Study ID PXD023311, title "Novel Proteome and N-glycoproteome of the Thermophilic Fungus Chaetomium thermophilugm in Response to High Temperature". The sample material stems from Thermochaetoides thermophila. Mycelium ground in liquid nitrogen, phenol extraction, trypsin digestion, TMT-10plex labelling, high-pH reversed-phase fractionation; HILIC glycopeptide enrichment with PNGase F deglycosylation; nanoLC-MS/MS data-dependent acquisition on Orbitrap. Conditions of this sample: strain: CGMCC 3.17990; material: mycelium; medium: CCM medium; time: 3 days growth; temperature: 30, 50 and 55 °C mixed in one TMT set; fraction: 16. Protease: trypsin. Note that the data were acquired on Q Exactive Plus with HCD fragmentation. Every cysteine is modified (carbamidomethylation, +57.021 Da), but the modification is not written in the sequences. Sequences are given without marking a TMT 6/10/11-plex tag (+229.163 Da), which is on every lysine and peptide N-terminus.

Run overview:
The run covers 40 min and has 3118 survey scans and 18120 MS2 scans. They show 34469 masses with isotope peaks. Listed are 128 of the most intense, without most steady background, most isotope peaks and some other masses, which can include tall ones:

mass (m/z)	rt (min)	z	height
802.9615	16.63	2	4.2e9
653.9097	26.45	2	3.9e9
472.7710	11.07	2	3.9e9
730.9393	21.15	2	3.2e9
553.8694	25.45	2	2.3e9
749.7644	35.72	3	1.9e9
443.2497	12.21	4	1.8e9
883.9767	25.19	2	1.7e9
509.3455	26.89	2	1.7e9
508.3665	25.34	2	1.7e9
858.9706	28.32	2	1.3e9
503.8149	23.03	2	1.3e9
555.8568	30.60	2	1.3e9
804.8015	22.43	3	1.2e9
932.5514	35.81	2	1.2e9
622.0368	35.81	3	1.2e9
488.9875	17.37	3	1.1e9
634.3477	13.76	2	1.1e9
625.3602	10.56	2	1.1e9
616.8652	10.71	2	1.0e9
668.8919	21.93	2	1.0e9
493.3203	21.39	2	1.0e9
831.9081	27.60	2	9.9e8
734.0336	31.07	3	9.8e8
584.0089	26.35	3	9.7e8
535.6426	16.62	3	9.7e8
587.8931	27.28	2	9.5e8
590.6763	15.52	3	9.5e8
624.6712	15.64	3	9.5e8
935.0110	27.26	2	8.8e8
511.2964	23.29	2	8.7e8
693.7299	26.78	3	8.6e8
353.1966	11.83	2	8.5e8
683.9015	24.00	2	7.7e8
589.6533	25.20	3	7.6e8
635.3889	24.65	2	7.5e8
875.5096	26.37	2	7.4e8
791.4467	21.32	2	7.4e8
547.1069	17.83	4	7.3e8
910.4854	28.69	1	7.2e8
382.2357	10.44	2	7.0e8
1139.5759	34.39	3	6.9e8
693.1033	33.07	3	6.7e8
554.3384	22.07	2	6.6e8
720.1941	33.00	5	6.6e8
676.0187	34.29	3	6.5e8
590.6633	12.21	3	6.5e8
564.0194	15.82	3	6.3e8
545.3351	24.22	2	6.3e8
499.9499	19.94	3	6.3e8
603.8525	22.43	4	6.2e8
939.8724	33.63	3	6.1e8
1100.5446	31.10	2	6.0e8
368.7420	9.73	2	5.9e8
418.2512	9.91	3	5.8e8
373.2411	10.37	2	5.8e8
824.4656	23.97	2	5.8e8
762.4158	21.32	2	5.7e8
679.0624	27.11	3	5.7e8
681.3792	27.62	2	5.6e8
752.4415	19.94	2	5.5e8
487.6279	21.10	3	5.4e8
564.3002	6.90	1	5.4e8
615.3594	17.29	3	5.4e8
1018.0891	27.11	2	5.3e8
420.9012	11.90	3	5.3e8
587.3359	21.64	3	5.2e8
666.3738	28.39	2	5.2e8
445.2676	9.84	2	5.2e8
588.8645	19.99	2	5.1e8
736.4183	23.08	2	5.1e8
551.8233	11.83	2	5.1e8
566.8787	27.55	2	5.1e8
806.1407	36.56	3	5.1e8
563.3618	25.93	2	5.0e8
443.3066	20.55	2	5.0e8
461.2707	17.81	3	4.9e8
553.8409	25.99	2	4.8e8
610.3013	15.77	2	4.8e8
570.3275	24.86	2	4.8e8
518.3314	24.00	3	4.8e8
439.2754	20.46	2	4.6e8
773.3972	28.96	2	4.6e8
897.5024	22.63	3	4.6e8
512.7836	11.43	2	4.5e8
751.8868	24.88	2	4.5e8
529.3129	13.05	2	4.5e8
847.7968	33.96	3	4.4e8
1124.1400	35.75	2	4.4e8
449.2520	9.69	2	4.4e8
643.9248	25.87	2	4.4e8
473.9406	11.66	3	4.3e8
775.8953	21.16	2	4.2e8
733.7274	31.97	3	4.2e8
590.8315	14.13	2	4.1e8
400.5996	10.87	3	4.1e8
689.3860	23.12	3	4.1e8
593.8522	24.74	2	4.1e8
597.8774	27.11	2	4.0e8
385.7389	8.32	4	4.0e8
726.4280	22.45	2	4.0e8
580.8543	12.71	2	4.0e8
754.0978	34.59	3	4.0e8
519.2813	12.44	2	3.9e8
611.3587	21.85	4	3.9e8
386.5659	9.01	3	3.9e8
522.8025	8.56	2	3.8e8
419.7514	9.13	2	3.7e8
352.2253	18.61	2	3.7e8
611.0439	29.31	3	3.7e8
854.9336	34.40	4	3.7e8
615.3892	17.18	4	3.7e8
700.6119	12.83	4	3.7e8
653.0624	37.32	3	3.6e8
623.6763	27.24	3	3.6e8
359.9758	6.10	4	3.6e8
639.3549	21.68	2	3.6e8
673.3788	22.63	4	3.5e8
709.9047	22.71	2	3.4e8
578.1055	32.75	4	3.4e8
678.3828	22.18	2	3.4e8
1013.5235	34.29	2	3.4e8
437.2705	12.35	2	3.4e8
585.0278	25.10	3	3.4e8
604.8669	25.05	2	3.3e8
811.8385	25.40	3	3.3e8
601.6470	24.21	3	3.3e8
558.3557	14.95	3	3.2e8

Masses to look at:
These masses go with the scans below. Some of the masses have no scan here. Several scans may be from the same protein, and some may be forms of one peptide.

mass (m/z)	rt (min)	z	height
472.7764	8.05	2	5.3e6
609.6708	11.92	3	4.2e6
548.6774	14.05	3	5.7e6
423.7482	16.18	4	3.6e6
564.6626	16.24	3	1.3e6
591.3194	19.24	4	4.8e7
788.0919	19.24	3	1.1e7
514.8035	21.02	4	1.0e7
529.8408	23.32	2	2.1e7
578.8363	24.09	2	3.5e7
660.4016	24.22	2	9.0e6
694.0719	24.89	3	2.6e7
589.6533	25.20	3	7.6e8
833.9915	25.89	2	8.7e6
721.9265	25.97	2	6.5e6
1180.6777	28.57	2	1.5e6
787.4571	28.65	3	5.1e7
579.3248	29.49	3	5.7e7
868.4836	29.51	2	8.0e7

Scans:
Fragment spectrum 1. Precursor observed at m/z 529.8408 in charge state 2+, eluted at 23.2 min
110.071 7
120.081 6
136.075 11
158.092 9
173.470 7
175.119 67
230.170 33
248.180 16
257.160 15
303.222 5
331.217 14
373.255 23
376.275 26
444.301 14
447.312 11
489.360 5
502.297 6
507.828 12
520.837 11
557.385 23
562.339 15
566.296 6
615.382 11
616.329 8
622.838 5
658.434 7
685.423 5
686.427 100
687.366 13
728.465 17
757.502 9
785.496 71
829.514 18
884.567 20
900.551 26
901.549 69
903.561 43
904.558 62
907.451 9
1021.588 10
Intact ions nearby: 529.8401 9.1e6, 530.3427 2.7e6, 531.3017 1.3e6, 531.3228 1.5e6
Identified fragments:
  175.119 y1 +R
  373.255 y3 +VV
  502.297 y4 +E
  615.382 y5 +L
  728.465 y6 +L
  331.217 b1 +T
  444.301 b2 +L
  557.385 b3 +L
  686.427 b4 +E
  785.496 b5 +V
  884.567 b6 +V
  158.092 y1-NH3
  257.160 y2-NH3
  303.222 a1
  658.434 a4
  757.502 a5
  520.837 prec-H2O²⁺
  230.170 tag ion
Potential peptides:
* TLLEVVR 99%

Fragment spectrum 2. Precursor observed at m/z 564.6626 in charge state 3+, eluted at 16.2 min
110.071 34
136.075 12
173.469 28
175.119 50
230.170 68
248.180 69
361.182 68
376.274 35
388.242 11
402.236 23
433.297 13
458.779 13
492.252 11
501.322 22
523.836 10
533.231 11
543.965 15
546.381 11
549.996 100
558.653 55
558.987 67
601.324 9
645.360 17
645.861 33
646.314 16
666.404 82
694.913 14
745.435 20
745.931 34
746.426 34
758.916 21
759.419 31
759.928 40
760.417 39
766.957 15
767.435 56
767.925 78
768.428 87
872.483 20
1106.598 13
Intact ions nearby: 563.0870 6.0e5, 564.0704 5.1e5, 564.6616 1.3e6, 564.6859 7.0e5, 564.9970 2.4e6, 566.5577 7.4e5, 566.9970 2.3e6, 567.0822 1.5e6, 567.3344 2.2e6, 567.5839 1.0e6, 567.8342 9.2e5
Identified fragments:
  175.119 y1 +R
  361.182 y3 +GE
  533.231 y5 +GD
  646.314 y6 +L
  872.483 y8 +LL
  1106.598 y10 +PH
  523.836 b7²⁺
  666.404 b10²⁺ +LGD
  694.913 b11²⁺ +G
  402.236 b5-NH3²⁺
  458.779 b6-NH3²⁺
  558.653 prec-H2O³⁺
  558.987 prec-NH3³⁺
  110.071 imm H
  230.170 tag ion
Potential peptides:
* LSRPHLLLGDGER 99%

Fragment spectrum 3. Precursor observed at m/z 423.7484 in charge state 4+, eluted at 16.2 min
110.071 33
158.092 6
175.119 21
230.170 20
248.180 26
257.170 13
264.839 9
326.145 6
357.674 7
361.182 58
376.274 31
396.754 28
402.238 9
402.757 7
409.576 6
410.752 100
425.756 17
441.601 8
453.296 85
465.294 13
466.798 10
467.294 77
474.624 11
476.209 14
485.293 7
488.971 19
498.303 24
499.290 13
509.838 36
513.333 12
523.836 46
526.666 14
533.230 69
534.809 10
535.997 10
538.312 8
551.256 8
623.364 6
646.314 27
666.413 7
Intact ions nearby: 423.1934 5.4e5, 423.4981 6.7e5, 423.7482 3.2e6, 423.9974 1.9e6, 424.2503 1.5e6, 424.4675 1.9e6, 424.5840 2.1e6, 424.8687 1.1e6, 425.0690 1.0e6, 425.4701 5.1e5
The same neutral mass as scan 2, in a different charge state and at about the same time. Recurring here: scan 2's b7²⁺, y1, y3, y5 and y6.
Identified fragments:
  175.119 y1 +R
  361.182 y3 +GE
  476.209 y4 +D
  533.230 y5 +G
  646.314 y6 +L
  410.752 b5²⁺
  467.294 b6²⁺ +L
  523.836 b7²⁺ +L
  158.092 y1-NH3
  402.238 b5-NH3²⁺
  110.071 imm H
  230.170 tag ion
Potential peptides:
* LSRPHLLLGDGER 99%

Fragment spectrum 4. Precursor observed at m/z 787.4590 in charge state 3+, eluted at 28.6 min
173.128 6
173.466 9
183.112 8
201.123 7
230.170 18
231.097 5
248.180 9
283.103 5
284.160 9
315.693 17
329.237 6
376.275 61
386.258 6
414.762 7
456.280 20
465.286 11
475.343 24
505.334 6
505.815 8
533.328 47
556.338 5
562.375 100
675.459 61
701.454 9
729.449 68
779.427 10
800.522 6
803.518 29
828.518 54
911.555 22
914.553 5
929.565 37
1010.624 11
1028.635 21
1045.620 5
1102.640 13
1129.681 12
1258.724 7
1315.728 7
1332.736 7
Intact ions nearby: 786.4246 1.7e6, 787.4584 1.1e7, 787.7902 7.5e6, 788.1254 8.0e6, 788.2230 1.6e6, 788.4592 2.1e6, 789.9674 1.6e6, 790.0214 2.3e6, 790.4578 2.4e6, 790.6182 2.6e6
Identified fragments:
  376.275 y1 +K
  475.343 y2 +V
  562.375 y3 +S
  675.459 y4 +I
  803.518 y5 +Q
  1045.620 y7 +NQ
  1102.640 y8 +G
  1332.736 y10 +TE
  329.237 b1 +V
  386.258 b2 +G
  533.328 b3 +F
  729.449 b5 +PV
  828.518 b6 +V
  929.565 b7 +T
  1028.635 b8 +V
  1129.681 b9 +T
  1258.724 b10 +E
  914.553 y6-NH3
  911.555 b7-H2O
  1010.624 b8-H2O
  505.334 a3
  701.454 a5
  800.522 a6
  173.128 VT-CO internal
  183.112 VT-H2O internal
  201.123 VT internal
  231.097 TE internal
  230.170 tag ion
Potential peptides:
* VGFPVVTVTEGNQQISVK 99%

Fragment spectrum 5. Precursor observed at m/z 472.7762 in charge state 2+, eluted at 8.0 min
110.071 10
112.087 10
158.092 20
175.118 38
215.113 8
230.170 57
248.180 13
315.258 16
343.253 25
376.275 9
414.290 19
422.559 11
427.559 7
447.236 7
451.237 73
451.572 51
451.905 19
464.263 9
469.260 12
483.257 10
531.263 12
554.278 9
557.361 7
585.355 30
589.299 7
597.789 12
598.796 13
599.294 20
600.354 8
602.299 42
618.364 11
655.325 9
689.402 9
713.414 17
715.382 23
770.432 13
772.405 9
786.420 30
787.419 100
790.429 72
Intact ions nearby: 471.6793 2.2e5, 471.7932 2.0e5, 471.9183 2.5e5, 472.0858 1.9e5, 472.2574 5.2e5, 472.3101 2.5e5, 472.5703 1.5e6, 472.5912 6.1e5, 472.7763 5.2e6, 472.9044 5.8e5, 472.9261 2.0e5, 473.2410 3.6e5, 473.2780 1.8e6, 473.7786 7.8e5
Identified fragments:
  175.118 y1 +R
  531.263 y5
  602.299 y6 +A
  343.253 b1 +L
  414.290 b2 +A
  585.355 b4 +GN
  713.414 b5 +Q
  770.432 b6 +G
  158.092 y1-NH3
  215.113 y2-NH3
  315.258 a1
  557.361 a4
  464.263 prec-NH3²⁺
  112.087 imm R-NH3
  230.170 tag ion
Potential peptides:
* LAGNQGR 98%

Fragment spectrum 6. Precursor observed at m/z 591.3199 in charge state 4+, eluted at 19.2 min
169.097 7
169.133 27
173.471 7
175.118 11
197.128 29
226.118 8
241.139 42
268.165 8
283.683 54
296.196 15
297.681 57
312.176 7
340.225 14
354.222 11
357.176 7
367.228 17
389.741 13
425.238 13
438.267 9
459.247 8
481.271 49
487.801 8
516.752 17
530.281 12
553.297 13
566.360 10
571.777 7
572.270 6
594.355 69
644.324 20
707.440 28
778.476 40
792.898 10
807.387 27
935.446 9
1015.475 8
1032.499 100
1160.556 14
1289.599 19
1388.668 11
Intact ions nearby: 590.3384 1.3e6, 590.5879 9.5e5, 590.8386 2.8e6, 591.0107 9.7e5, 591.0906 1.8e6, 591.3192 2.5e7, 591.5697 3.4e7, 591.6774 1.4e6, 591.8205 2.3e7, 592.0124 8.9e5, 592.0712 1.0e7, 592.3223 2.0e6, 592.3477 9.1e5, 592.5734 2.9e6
Identified fragments:
  175.118 y1 +R
  312.176 y2 +H
  459.247 y3 +F
  530.281 y4 +A
  644.324 y5 +N
  807.387 y6 +Y
  935.446 y7 +Q
  1032.499 y8 +P
  516.752 y8²⁺
  1160.556 y9 +Q
  1289.599 y10 +E
  1388.668 y11 +V
  792.898 y13²⁺ +PV
  367.228 b1 +H
  481.271 b2 +N
  241.139 b2²⁺
  594.355 b3 +L
  297.681 b3²⁺
  707.440 b4 +I
  354.222 b4²⁺
  778.476 b5 +A
  389.741 b5²⁺
  438.267 b6²⁺ +P
  487.801 b7²⁺ +V
  1015.475 y8-NH3
  572.270 y9-NH3²⁺
  566.360 a3
  169.097 AP internal
  169.133 PV-CO internal
  197.128 PV internal
  226.118 QP internal
  268.165 APV internal
  296.196 PVV internal
  357.176 VEQ internal
  425.238 PVVE internal
  553.297 PVVEQ internal
Potential peptides:
* HNLIAPVVEQPQYNAFHR 99%

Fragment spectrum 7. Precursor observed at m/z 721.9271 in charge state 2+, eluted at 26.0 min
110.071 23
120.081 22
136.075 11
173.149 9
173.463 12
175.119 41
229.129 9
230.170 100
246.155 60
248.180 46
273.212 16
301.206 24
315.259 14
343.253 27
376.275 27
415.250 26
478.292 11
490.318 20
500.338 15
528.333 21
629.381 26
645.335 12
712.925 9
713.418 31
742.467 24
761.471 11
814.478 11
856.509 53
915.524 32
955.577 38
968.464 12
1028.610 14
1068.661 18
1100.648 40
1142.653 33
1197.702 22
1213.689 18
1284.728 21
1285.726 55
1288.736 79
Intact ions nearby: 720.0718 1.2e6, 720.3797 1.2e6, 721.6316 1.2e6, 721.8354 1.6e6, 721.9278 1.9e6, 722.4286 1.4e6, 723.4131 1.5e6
Identified fragments:
  175.119 y1 +R
  246.155 y2 +A
  814.478 y7
  915.524 y8 +T
  1028.610 y9 +I
  1142.653 y10 +N
  301.206 b1 +A
  415.250 b2 +N
  528.333 b3 +I
  629.381 b4 +T
  742.467 b5 +L
  856.509 b6 +N
  955.577 b7 +V
  1068.661 b8 +L
  1197.702 b9 +E
  229.129 y2-NH3
  273.212 a1
  500.338 a3
  712.925 prec-H2O²⁺
  713.418 prec-NH3²⁺
  230.170 tag ion
Potential peptides:
* ANITLNVLEAR 99%

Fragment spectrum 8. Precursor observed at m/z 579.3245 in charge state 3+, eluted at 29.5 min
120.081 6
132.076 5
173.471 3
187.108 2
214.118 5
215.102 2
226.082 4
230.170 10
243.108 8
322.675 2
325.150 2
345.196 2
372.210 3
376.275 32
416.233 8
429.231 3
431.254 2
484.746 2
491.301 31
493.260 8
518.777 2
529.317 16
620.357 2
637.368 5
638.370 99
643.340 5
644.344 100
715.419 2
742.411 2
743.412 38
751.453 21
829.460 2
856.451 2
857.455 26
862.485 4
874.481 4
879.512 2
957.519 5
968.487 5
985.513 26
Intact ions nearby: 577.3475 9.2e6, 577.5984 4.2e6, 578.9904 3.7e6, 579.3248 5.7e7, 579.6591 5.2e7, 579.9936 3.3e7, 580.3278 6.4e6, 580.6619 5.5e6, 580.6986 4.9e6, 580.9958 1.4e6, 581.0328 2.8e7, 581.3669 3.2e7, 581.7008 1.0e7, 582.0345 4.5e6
Identified fragments:
  376.275 y1 +K
  491.301 y2 +D
  638.370 y3 +F
  751.453 y4 +I
  879.512 y5 +Q
  345.196 b1 +D
  416.233 b2 +A
  529.317 b3 +L
  644.344 b4 +D
  743.412 b5 +V
  857.455 b6 +N
  985.513 b7 +Q
  620.357 y3-H2O
  862.485 y5-NH3
  431.254 y5-H2O²⁺
  968.487 b7-NH3
  715.419 a5
  829.460 a6
  957.519 a7
  187.108 DV-CO internal
  214.118 VN internal
  215.102 DV internal
  243.108 NQ internal
  120.081 imm F
  230.170 tag ion
Potential peptides:
* DALDVNQIFDK 99%

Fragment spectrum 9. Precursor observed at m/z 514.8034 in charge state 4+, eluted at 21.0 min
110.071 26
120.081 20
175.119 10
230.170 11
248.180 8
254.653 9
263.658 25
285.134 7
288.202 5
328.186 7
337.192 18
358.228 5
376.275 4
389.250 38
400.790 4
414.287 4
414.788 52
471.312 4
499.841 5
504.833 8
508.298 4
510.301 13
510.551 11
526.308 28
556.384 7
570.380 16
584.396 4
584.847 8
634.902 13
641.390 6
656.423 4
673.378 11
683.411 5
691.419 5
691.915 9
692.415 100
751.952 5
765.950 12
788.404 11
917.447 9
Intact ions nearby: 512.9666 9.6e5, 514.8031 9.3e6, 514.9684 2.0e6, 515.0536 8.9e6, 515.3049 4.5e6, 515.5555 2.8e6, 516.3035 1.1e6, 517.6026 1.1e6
Identified fragments:
  175.119 y1 +R
  288.202 y2 +L
  389.250 y3 +T
  526.308 y4 +H
  263.658 y4²⁺
  673.378 y5 +F
  337.192 y5²⁺
  788.404 y6 +D
  917.447 y7 +E
  358.228 b2 +AG
  471.312 b3 +I
  414.788 b4²⁺ +K
  570.380 b7²⁺ +PTL
  634.902 b8²⁺ +E
  692.415 b9²⁺ +D
  765.950 b10²⁺ +F
  508.298 y4-H2O
  254.653 y4-H2O²⁺
  328.186 y5-H2O²⁺
  504.833 b6-H2O²⁺
  683.411 b9-H2O²⁺
  510.301 prec-H2O⁴⁺
  510.551 prec-NH3⁴⁺
  285.134 FH internal
  110.071 imm H
  120.081 imm F
  230.170 tag ion
Potential peptides:
* AGIKPTLEDFHTLR 99%

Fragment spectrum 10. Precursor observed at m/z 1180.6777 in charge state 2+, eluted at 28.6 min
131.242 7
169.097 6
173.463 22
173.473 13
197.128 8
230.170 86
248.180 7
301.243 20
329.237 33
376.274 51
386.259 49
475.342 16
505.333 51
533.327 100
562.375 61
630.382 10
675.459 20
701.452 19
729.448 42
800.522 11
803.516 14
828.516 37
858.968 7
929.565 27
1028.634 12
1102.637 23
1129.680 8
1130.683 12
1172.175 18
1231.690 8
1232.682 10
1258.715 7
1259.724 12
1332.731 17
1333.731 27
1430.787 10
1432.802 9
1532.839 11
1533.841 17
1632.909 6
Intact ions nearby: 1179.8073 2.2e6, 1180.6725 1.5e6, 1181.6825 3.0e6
Same neutral mass as scan 4, in a different charge state and at about the same time. The peaks in common include that scan's b10, y1, y2, y3, y4, y5, y8 and y10.
Identified fragments:
  376.274 y1 +K
  475.342 y2 +V
  562.375 y3 +S
  675.459 y4 +I
  803.516 y5 +Q
  1102.637 y8 +GNQ
  1231.690 y9 +E
  1332.731 y10 +T
  1532.839 y12 +TV
  329.237 b1 +V
  386.259 b2 +G
  533.327 b3 +F
  630.382 b4 +P
  729.448 b5 +V
  828.516 b6 +V
  929.565 b7 +T
  1028.634 b8 +V
  1129.680 b9 +T
  1258.715 b10 +E
  301.243 a1
  505.333 a3
  701.452 a5
  800.522 a6
  1172.175 prec-NH3²⁺
  197.128 PV internal
  230.170 tag ion
  1333.731 y10 iso1
  1533.841 y12 iso1
Potential peptides:
* VGFPVVTVTEGNQQISVK 99%

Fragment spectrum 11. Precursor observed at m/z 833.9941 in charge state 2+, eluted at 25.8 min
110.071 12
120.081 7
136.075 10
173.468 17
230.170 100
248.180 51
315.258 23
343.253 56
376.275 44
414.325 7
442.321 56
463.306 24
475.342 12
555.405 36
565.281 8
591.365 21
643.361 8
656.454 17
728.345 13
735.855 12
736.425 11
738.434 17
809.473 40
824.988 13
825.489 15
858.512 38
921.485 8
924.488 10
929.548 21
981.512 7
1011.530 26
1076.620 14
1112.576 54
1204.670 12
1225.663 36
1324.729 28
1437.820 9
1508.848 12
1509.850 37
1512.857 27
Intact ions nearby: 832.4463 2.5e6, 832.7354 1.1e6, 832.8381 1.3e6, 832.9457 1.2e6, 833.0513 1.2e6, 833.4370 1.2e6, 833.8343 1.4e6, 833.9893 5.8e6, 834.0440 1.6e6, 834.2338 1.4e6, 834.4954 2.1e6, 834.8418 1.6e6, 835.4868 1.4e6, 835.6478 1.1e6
Identified fragments:
  376.275 y1 +K
  463.306 y2 +S
  591.365 y3 +Q
  738.434 y4 +F
  809.473 y5 +A
  1011.530 y7 +SD
  1112.576 y8 +T
  1225.663 y9 +I
  1324.729 y10 +V
  343.253 b1 +L
  442.321 b2 +V
  555.405 b3 +I
  656.454 b4 +T
  858.512 b6 +SD
  929.548 b7 +A
  1076.620 b8 +F
  1204.670 b9 +Q
  315.258 a1
  414.325 a2
  824.988 prec-H2O²⁺
  120.081 imm F
  230.170 tag ion
  825.489 prec-H2O²⁺ iso1
Potential peptides:
* LVITSDAFQSK 99%

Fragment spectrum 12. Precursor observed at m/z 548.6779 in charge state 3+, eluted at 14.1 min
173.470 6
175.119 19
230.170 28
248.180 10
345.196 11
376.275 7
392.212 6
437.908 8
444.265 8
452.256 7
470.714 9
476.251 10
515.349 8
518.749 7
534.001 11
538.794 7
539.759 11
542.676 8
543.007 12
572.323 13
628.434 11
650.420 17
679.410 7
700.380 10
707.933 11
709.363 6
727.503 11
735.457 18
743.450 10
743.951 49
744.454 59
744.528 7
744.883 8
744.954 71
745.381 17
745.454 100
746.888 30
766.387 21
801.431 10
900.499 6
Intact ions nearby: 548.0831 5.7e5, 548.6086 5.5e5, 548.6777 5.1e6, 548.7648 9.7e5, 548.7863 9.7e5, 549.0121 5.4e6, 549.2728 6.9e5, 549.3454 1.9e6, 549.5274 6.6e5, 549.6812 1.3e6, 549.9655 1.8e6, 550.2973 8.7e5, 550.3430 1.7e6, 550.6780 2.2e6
Identified fragments:
  175.119 y1 +R
  744.528 y4 +VIK
  650.420 y9²⁺
  345.196 b1 +D
  444.265 b2 +V
  572.323 b3 +Q
  700.380 b4 +Q
  801.431 b5 +T
  900.499 b6 +V
  735.457 b9²⁺ +VIK
  515.349 y2-NH3
  628.434 y3-NH3
  727.503 y4-NH3
  542.676 prec-H2O³⁺
  543.007 prec-NH3³⁺
  230.170 tag ion
Potential peptides:
* DVQQTVVIKR 99%

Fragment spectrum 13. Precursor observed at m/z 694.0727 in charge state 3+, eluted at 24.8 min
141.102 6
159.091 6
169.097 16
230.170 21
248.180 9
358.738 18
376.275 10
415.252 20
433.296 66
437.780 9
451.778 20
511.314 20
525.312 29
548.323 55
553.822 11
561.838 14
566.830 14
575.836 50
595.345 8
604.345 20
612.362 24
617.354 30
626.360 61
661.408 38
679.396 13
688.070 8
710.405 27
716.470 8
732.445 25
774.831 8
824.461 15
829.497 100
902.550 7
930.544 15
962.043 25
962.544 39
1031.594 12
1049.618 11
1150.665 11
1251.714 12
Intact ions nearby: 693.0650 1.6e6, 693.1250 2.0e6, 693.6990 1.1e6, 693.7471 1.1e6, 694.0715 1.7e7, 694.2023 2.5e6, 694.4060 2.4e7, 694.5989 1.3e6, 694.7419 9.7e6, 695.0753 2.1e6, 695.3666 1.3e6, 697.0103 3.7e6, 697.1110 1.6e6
Identified fragments:
  376.275 y1 +K
  433.296 y2 +G
  548.323 y3 +D
  661.408 y4 +I
  732.445 y5 +A
  829.497 y6 +P
  415.252 y6²⁺
  930.544 y7 +T
  1031.594 y8 +T
  716.470 b2 +KE
  358.738 b2²⁺
  902.550 b3 +W
  451.778 b3²⁺
  1049.618 b4 +F
  525.312 b4²⁺
  1150.665 b5 +T
  575.836 b5²⁺
  1251.714 b6 +T
  626.360 b6²⁺
  710.405 b8²⁺ +PA
  824.461 b10²⁺ +ID
  566.830 b5-H2O²⁺
  617.354 b6-H2O²⁺
  688.070 prec-H2O³⁺
  141.102 PA-CO internal
  169.097 PA internal
  159.091 imm W
  230.170 tag ion
Potential peptides:
* KEWFTTPAIDGK 99%

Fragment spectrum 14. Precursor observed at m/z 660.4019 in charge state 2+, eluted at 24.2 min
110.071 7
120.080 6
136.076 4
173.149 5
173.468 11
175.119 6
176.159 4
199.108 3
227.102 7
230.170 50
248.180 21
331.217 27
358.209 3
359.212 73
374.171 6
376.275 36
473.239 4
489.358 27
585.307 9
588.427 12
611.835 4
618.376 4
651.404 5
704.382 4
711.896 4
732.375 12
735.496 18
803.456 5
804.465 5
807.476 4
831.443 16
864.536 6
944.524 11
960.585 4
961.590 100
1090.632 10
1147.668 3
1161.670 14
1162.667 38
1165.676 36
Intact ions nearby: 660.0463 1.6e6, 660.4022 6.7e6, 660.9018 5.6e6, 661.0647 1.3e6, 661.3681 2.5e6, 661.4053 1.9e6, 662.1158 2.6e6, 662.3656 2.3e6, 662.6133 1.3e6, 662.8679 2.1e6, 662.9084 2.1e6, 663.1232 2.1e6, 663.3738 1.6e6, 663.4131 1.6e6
Identified fragments:
  376.275 y1 +K
  489.358 y2 +L
  588.427 y3 +V
  735.496 y4 +F
  864.536 y5 +E
  961.590 y6 +P
  359.212 b1 +E
  585.307 b3 +PE
  732.375 b4 +F
  831.443 b5 +V
  944.524 b6 +L
  331.217 a1
  704.382 a4
  199.108 PE-CO internal
  227.102 PE internal
  374.171 PEF internal
  473.239 PEFV internal
  120.080 imm F
  230.170 tag ion
Potential peptides:
* EPEFVLK 99%

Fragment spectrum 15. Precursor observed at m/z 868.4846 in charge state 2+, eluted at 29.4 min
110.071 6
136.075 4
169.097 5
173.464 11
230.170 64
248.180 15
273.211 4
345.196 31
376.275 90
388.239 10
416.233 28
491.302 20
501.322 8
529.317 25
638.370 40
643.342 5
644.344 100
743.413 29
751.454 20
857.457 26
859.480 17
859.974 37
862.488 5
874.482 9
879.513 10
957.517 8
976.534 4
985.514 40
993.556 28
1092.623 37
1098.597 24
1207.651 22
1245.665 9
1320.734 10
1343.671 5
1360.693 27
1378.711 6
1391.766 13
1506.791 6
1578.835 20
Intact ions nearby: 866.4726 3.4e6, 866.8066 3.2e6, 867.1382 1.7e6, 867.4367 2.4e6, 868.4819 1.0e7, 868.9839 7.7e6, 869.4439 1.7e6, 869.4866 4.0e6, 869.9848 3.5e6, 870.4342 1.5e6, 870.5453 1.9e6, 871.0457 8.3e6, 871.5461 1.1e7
Same neutral mass as scan 8, in a different charge state and at about the same time. The peaks in common include scan 8's b5, b6, b7, y1, y2, y3, y4 and y5.
Identified fragments:
  376.275 y1 +K
  491.302 y2 +D
  638.370 y3 +F
  751.454 y4 +I
  879.513 y5 +Q
  993.556 y6 +N
  1092.623 y7 +V
  1207.651 y8 +D
  1320.734 y9 +L
  1391.766 y10 +A
  345.196 b1 +D
  416.233 b2 +A
  529.317 b3 +L
  644.344 b4 +D
  743.413 b5 +V
  857.457 b6 +N
  985.514 b7 +Q
  1098.597 b8 +I
  1245.665 b9 +F
  1360.693 b10 +D
  862.488 y5-NH3
  976.534 y6-NH3
  1343.671 b10-NH3
  388.239 a2
  501.322 a3
  957.517 a7
  859.480 prec-H2O²⁺
  859.974 prec-NH3²⁺
  230.170 tag ion
Potential peptides:
* DALDVNQIFDK 99%

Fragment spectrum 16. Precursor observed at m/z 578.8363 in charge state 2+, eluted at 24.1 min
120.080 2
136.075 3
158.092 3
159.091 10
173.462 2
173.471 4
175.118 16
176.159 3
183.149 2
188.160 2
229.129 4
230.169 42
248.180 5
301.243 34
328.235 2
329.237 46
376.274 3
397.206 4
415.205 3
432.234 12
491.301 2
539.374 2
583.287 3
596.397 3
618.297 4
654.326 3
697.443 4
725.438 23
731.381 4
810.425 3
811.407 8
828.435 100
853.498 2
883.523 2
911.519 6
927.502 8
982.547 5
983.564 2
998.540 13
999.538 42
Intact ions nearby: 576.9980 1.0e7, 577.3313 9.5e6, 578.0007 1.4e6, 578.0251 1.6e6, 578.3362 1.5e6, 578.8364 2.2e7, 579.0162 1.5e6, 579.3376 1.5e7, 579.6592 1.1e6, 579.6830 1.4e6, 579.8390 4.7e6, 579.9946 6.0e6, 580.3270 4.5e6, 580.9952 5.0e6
Identified fragments:
  175.118 y1 +R
  432.234 y3 +WA
  618.297 y5 +GE
  731.381 y6 +L
  828.435 y7 +P
  329.237 b1 +V
  539.374 b3 +PL
  596.397 b4 +G
  725.438 b5 +E
  911.519 b6 +W
  982.547 b7 +A
  158.092 y1-NH3
  229.129 y2-NH3
  415.205 y3-NH3
  810.425 y7-H2O
  811.407 y7-NH3
  301.243 a1
  697.443 a5
  883.523 a6
  397.206 PLGE internal
  583.287 PLGEW internal
  654.326 PLGEWA internal
  159.091 imm W
  230.169 tag ion
Potential peptides:
* VPLGEWAR 99%

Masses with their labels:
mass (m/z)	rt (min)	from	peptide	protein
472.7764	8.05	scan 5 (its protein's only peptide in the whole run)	LAGNQGR	2',3'-cyclic-nucleotide 3'-phosphodiesterase (G0S975) (rests on one peptide)
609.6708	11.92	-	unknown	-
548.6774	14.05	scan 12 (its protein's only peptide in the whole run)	DVQQTVVIKR	Pantoate--beta-alanine ligase (G0S4J3) (rests on one peptide)
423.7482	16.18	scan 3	LSRPHLLLGDGER	Mitochondrial exoribonuclease II-like protein (G0SEU5)
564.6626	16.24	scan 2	LSRPHLLLGDGER	Mitochondrial exoribonuclease II-like protein (G0SEU5)
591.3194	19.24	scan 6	HNLIAPVVEQPQYNAFHR	NADP-dependent oxidoreductase domain-containing protein (G0SI00)
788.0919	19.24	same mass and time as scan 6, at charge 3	HNLIAPVVEQPQYNAFHR	NADP-dependent oxidoreductase domain-containing protein (G0SI00)
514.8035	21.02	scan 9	AGIKPTLEDFHTLR	Mitochondrial exoribonuclease II-like protein (G0SEU5)
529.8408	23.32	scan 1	TLLEVVR	NADH:flavin oxidoreductase/NADH oxidase N-terminal domain-containing protein (G0SDS9)
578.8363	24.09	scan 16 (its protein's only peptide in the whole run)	VPLGEWAR	Methyltransferase domain-containing protein (G0S3S1) (rests on one peptide)
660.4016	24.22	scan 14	EPEFVLK	NADH:flavin oxidoreductase/NADH oxidase N-terminal domain-containing protein (G0SDS9)
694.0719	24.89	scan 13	KEWFTTPAIDGK	Aminopeptidase (G0S3C8)
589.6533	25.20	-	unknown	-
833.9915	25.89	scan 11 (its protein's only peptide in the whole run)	LVITSDAFQSK	Bola-like protein (G0SCU2) (rests on one peptide)
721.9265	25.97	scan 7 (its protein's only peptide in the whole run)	ANITLNVLEAR	Helix-turn-helix domain-containing protein (G0SCY0) (rests on one peptide)
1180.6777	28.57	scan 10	VGFPVVTVTEGNQQISVK	Aminopeptidase (G0S3C8)
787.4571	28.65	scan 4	VGFPVVTVTEGNQQISVK	Aminopeptidase (G0S3C8)
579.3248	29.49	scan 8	DALDVNQIFDK	Aminopeptidase (G0S3C8)
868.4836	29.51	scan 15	DALDVNQIFDK	Aminopeptidase (G0S3C8)

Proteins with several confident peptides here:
- Scans 1 and 14: 2 peptides of NADH:flavin oxidoreductase/NADH oxidase N-terminal domain-containing protein (CTHT_0052870, G0SDS9, Chaetomium thermophilum). These scans cover residues 253-259 and 387-393 of its 419 residues.
- Scans 2, 3 and 9: 2 peptides of Mitochondrial exoribonuclease II-like protein (CTHT_0059740, G0SEU5, Chaetomium thermophilum). These scans cover residues 318-330 and 885-898 of its 1126 residues.
- Scans 4, 8, 10, 13 and 15: 3 peptides of Aminopeptidase (CTHT_0020550, G0S3C8, Chaetomium thermophilum). These scans cover residues 391-401, 467-484 and 725-736 of its 884 residues.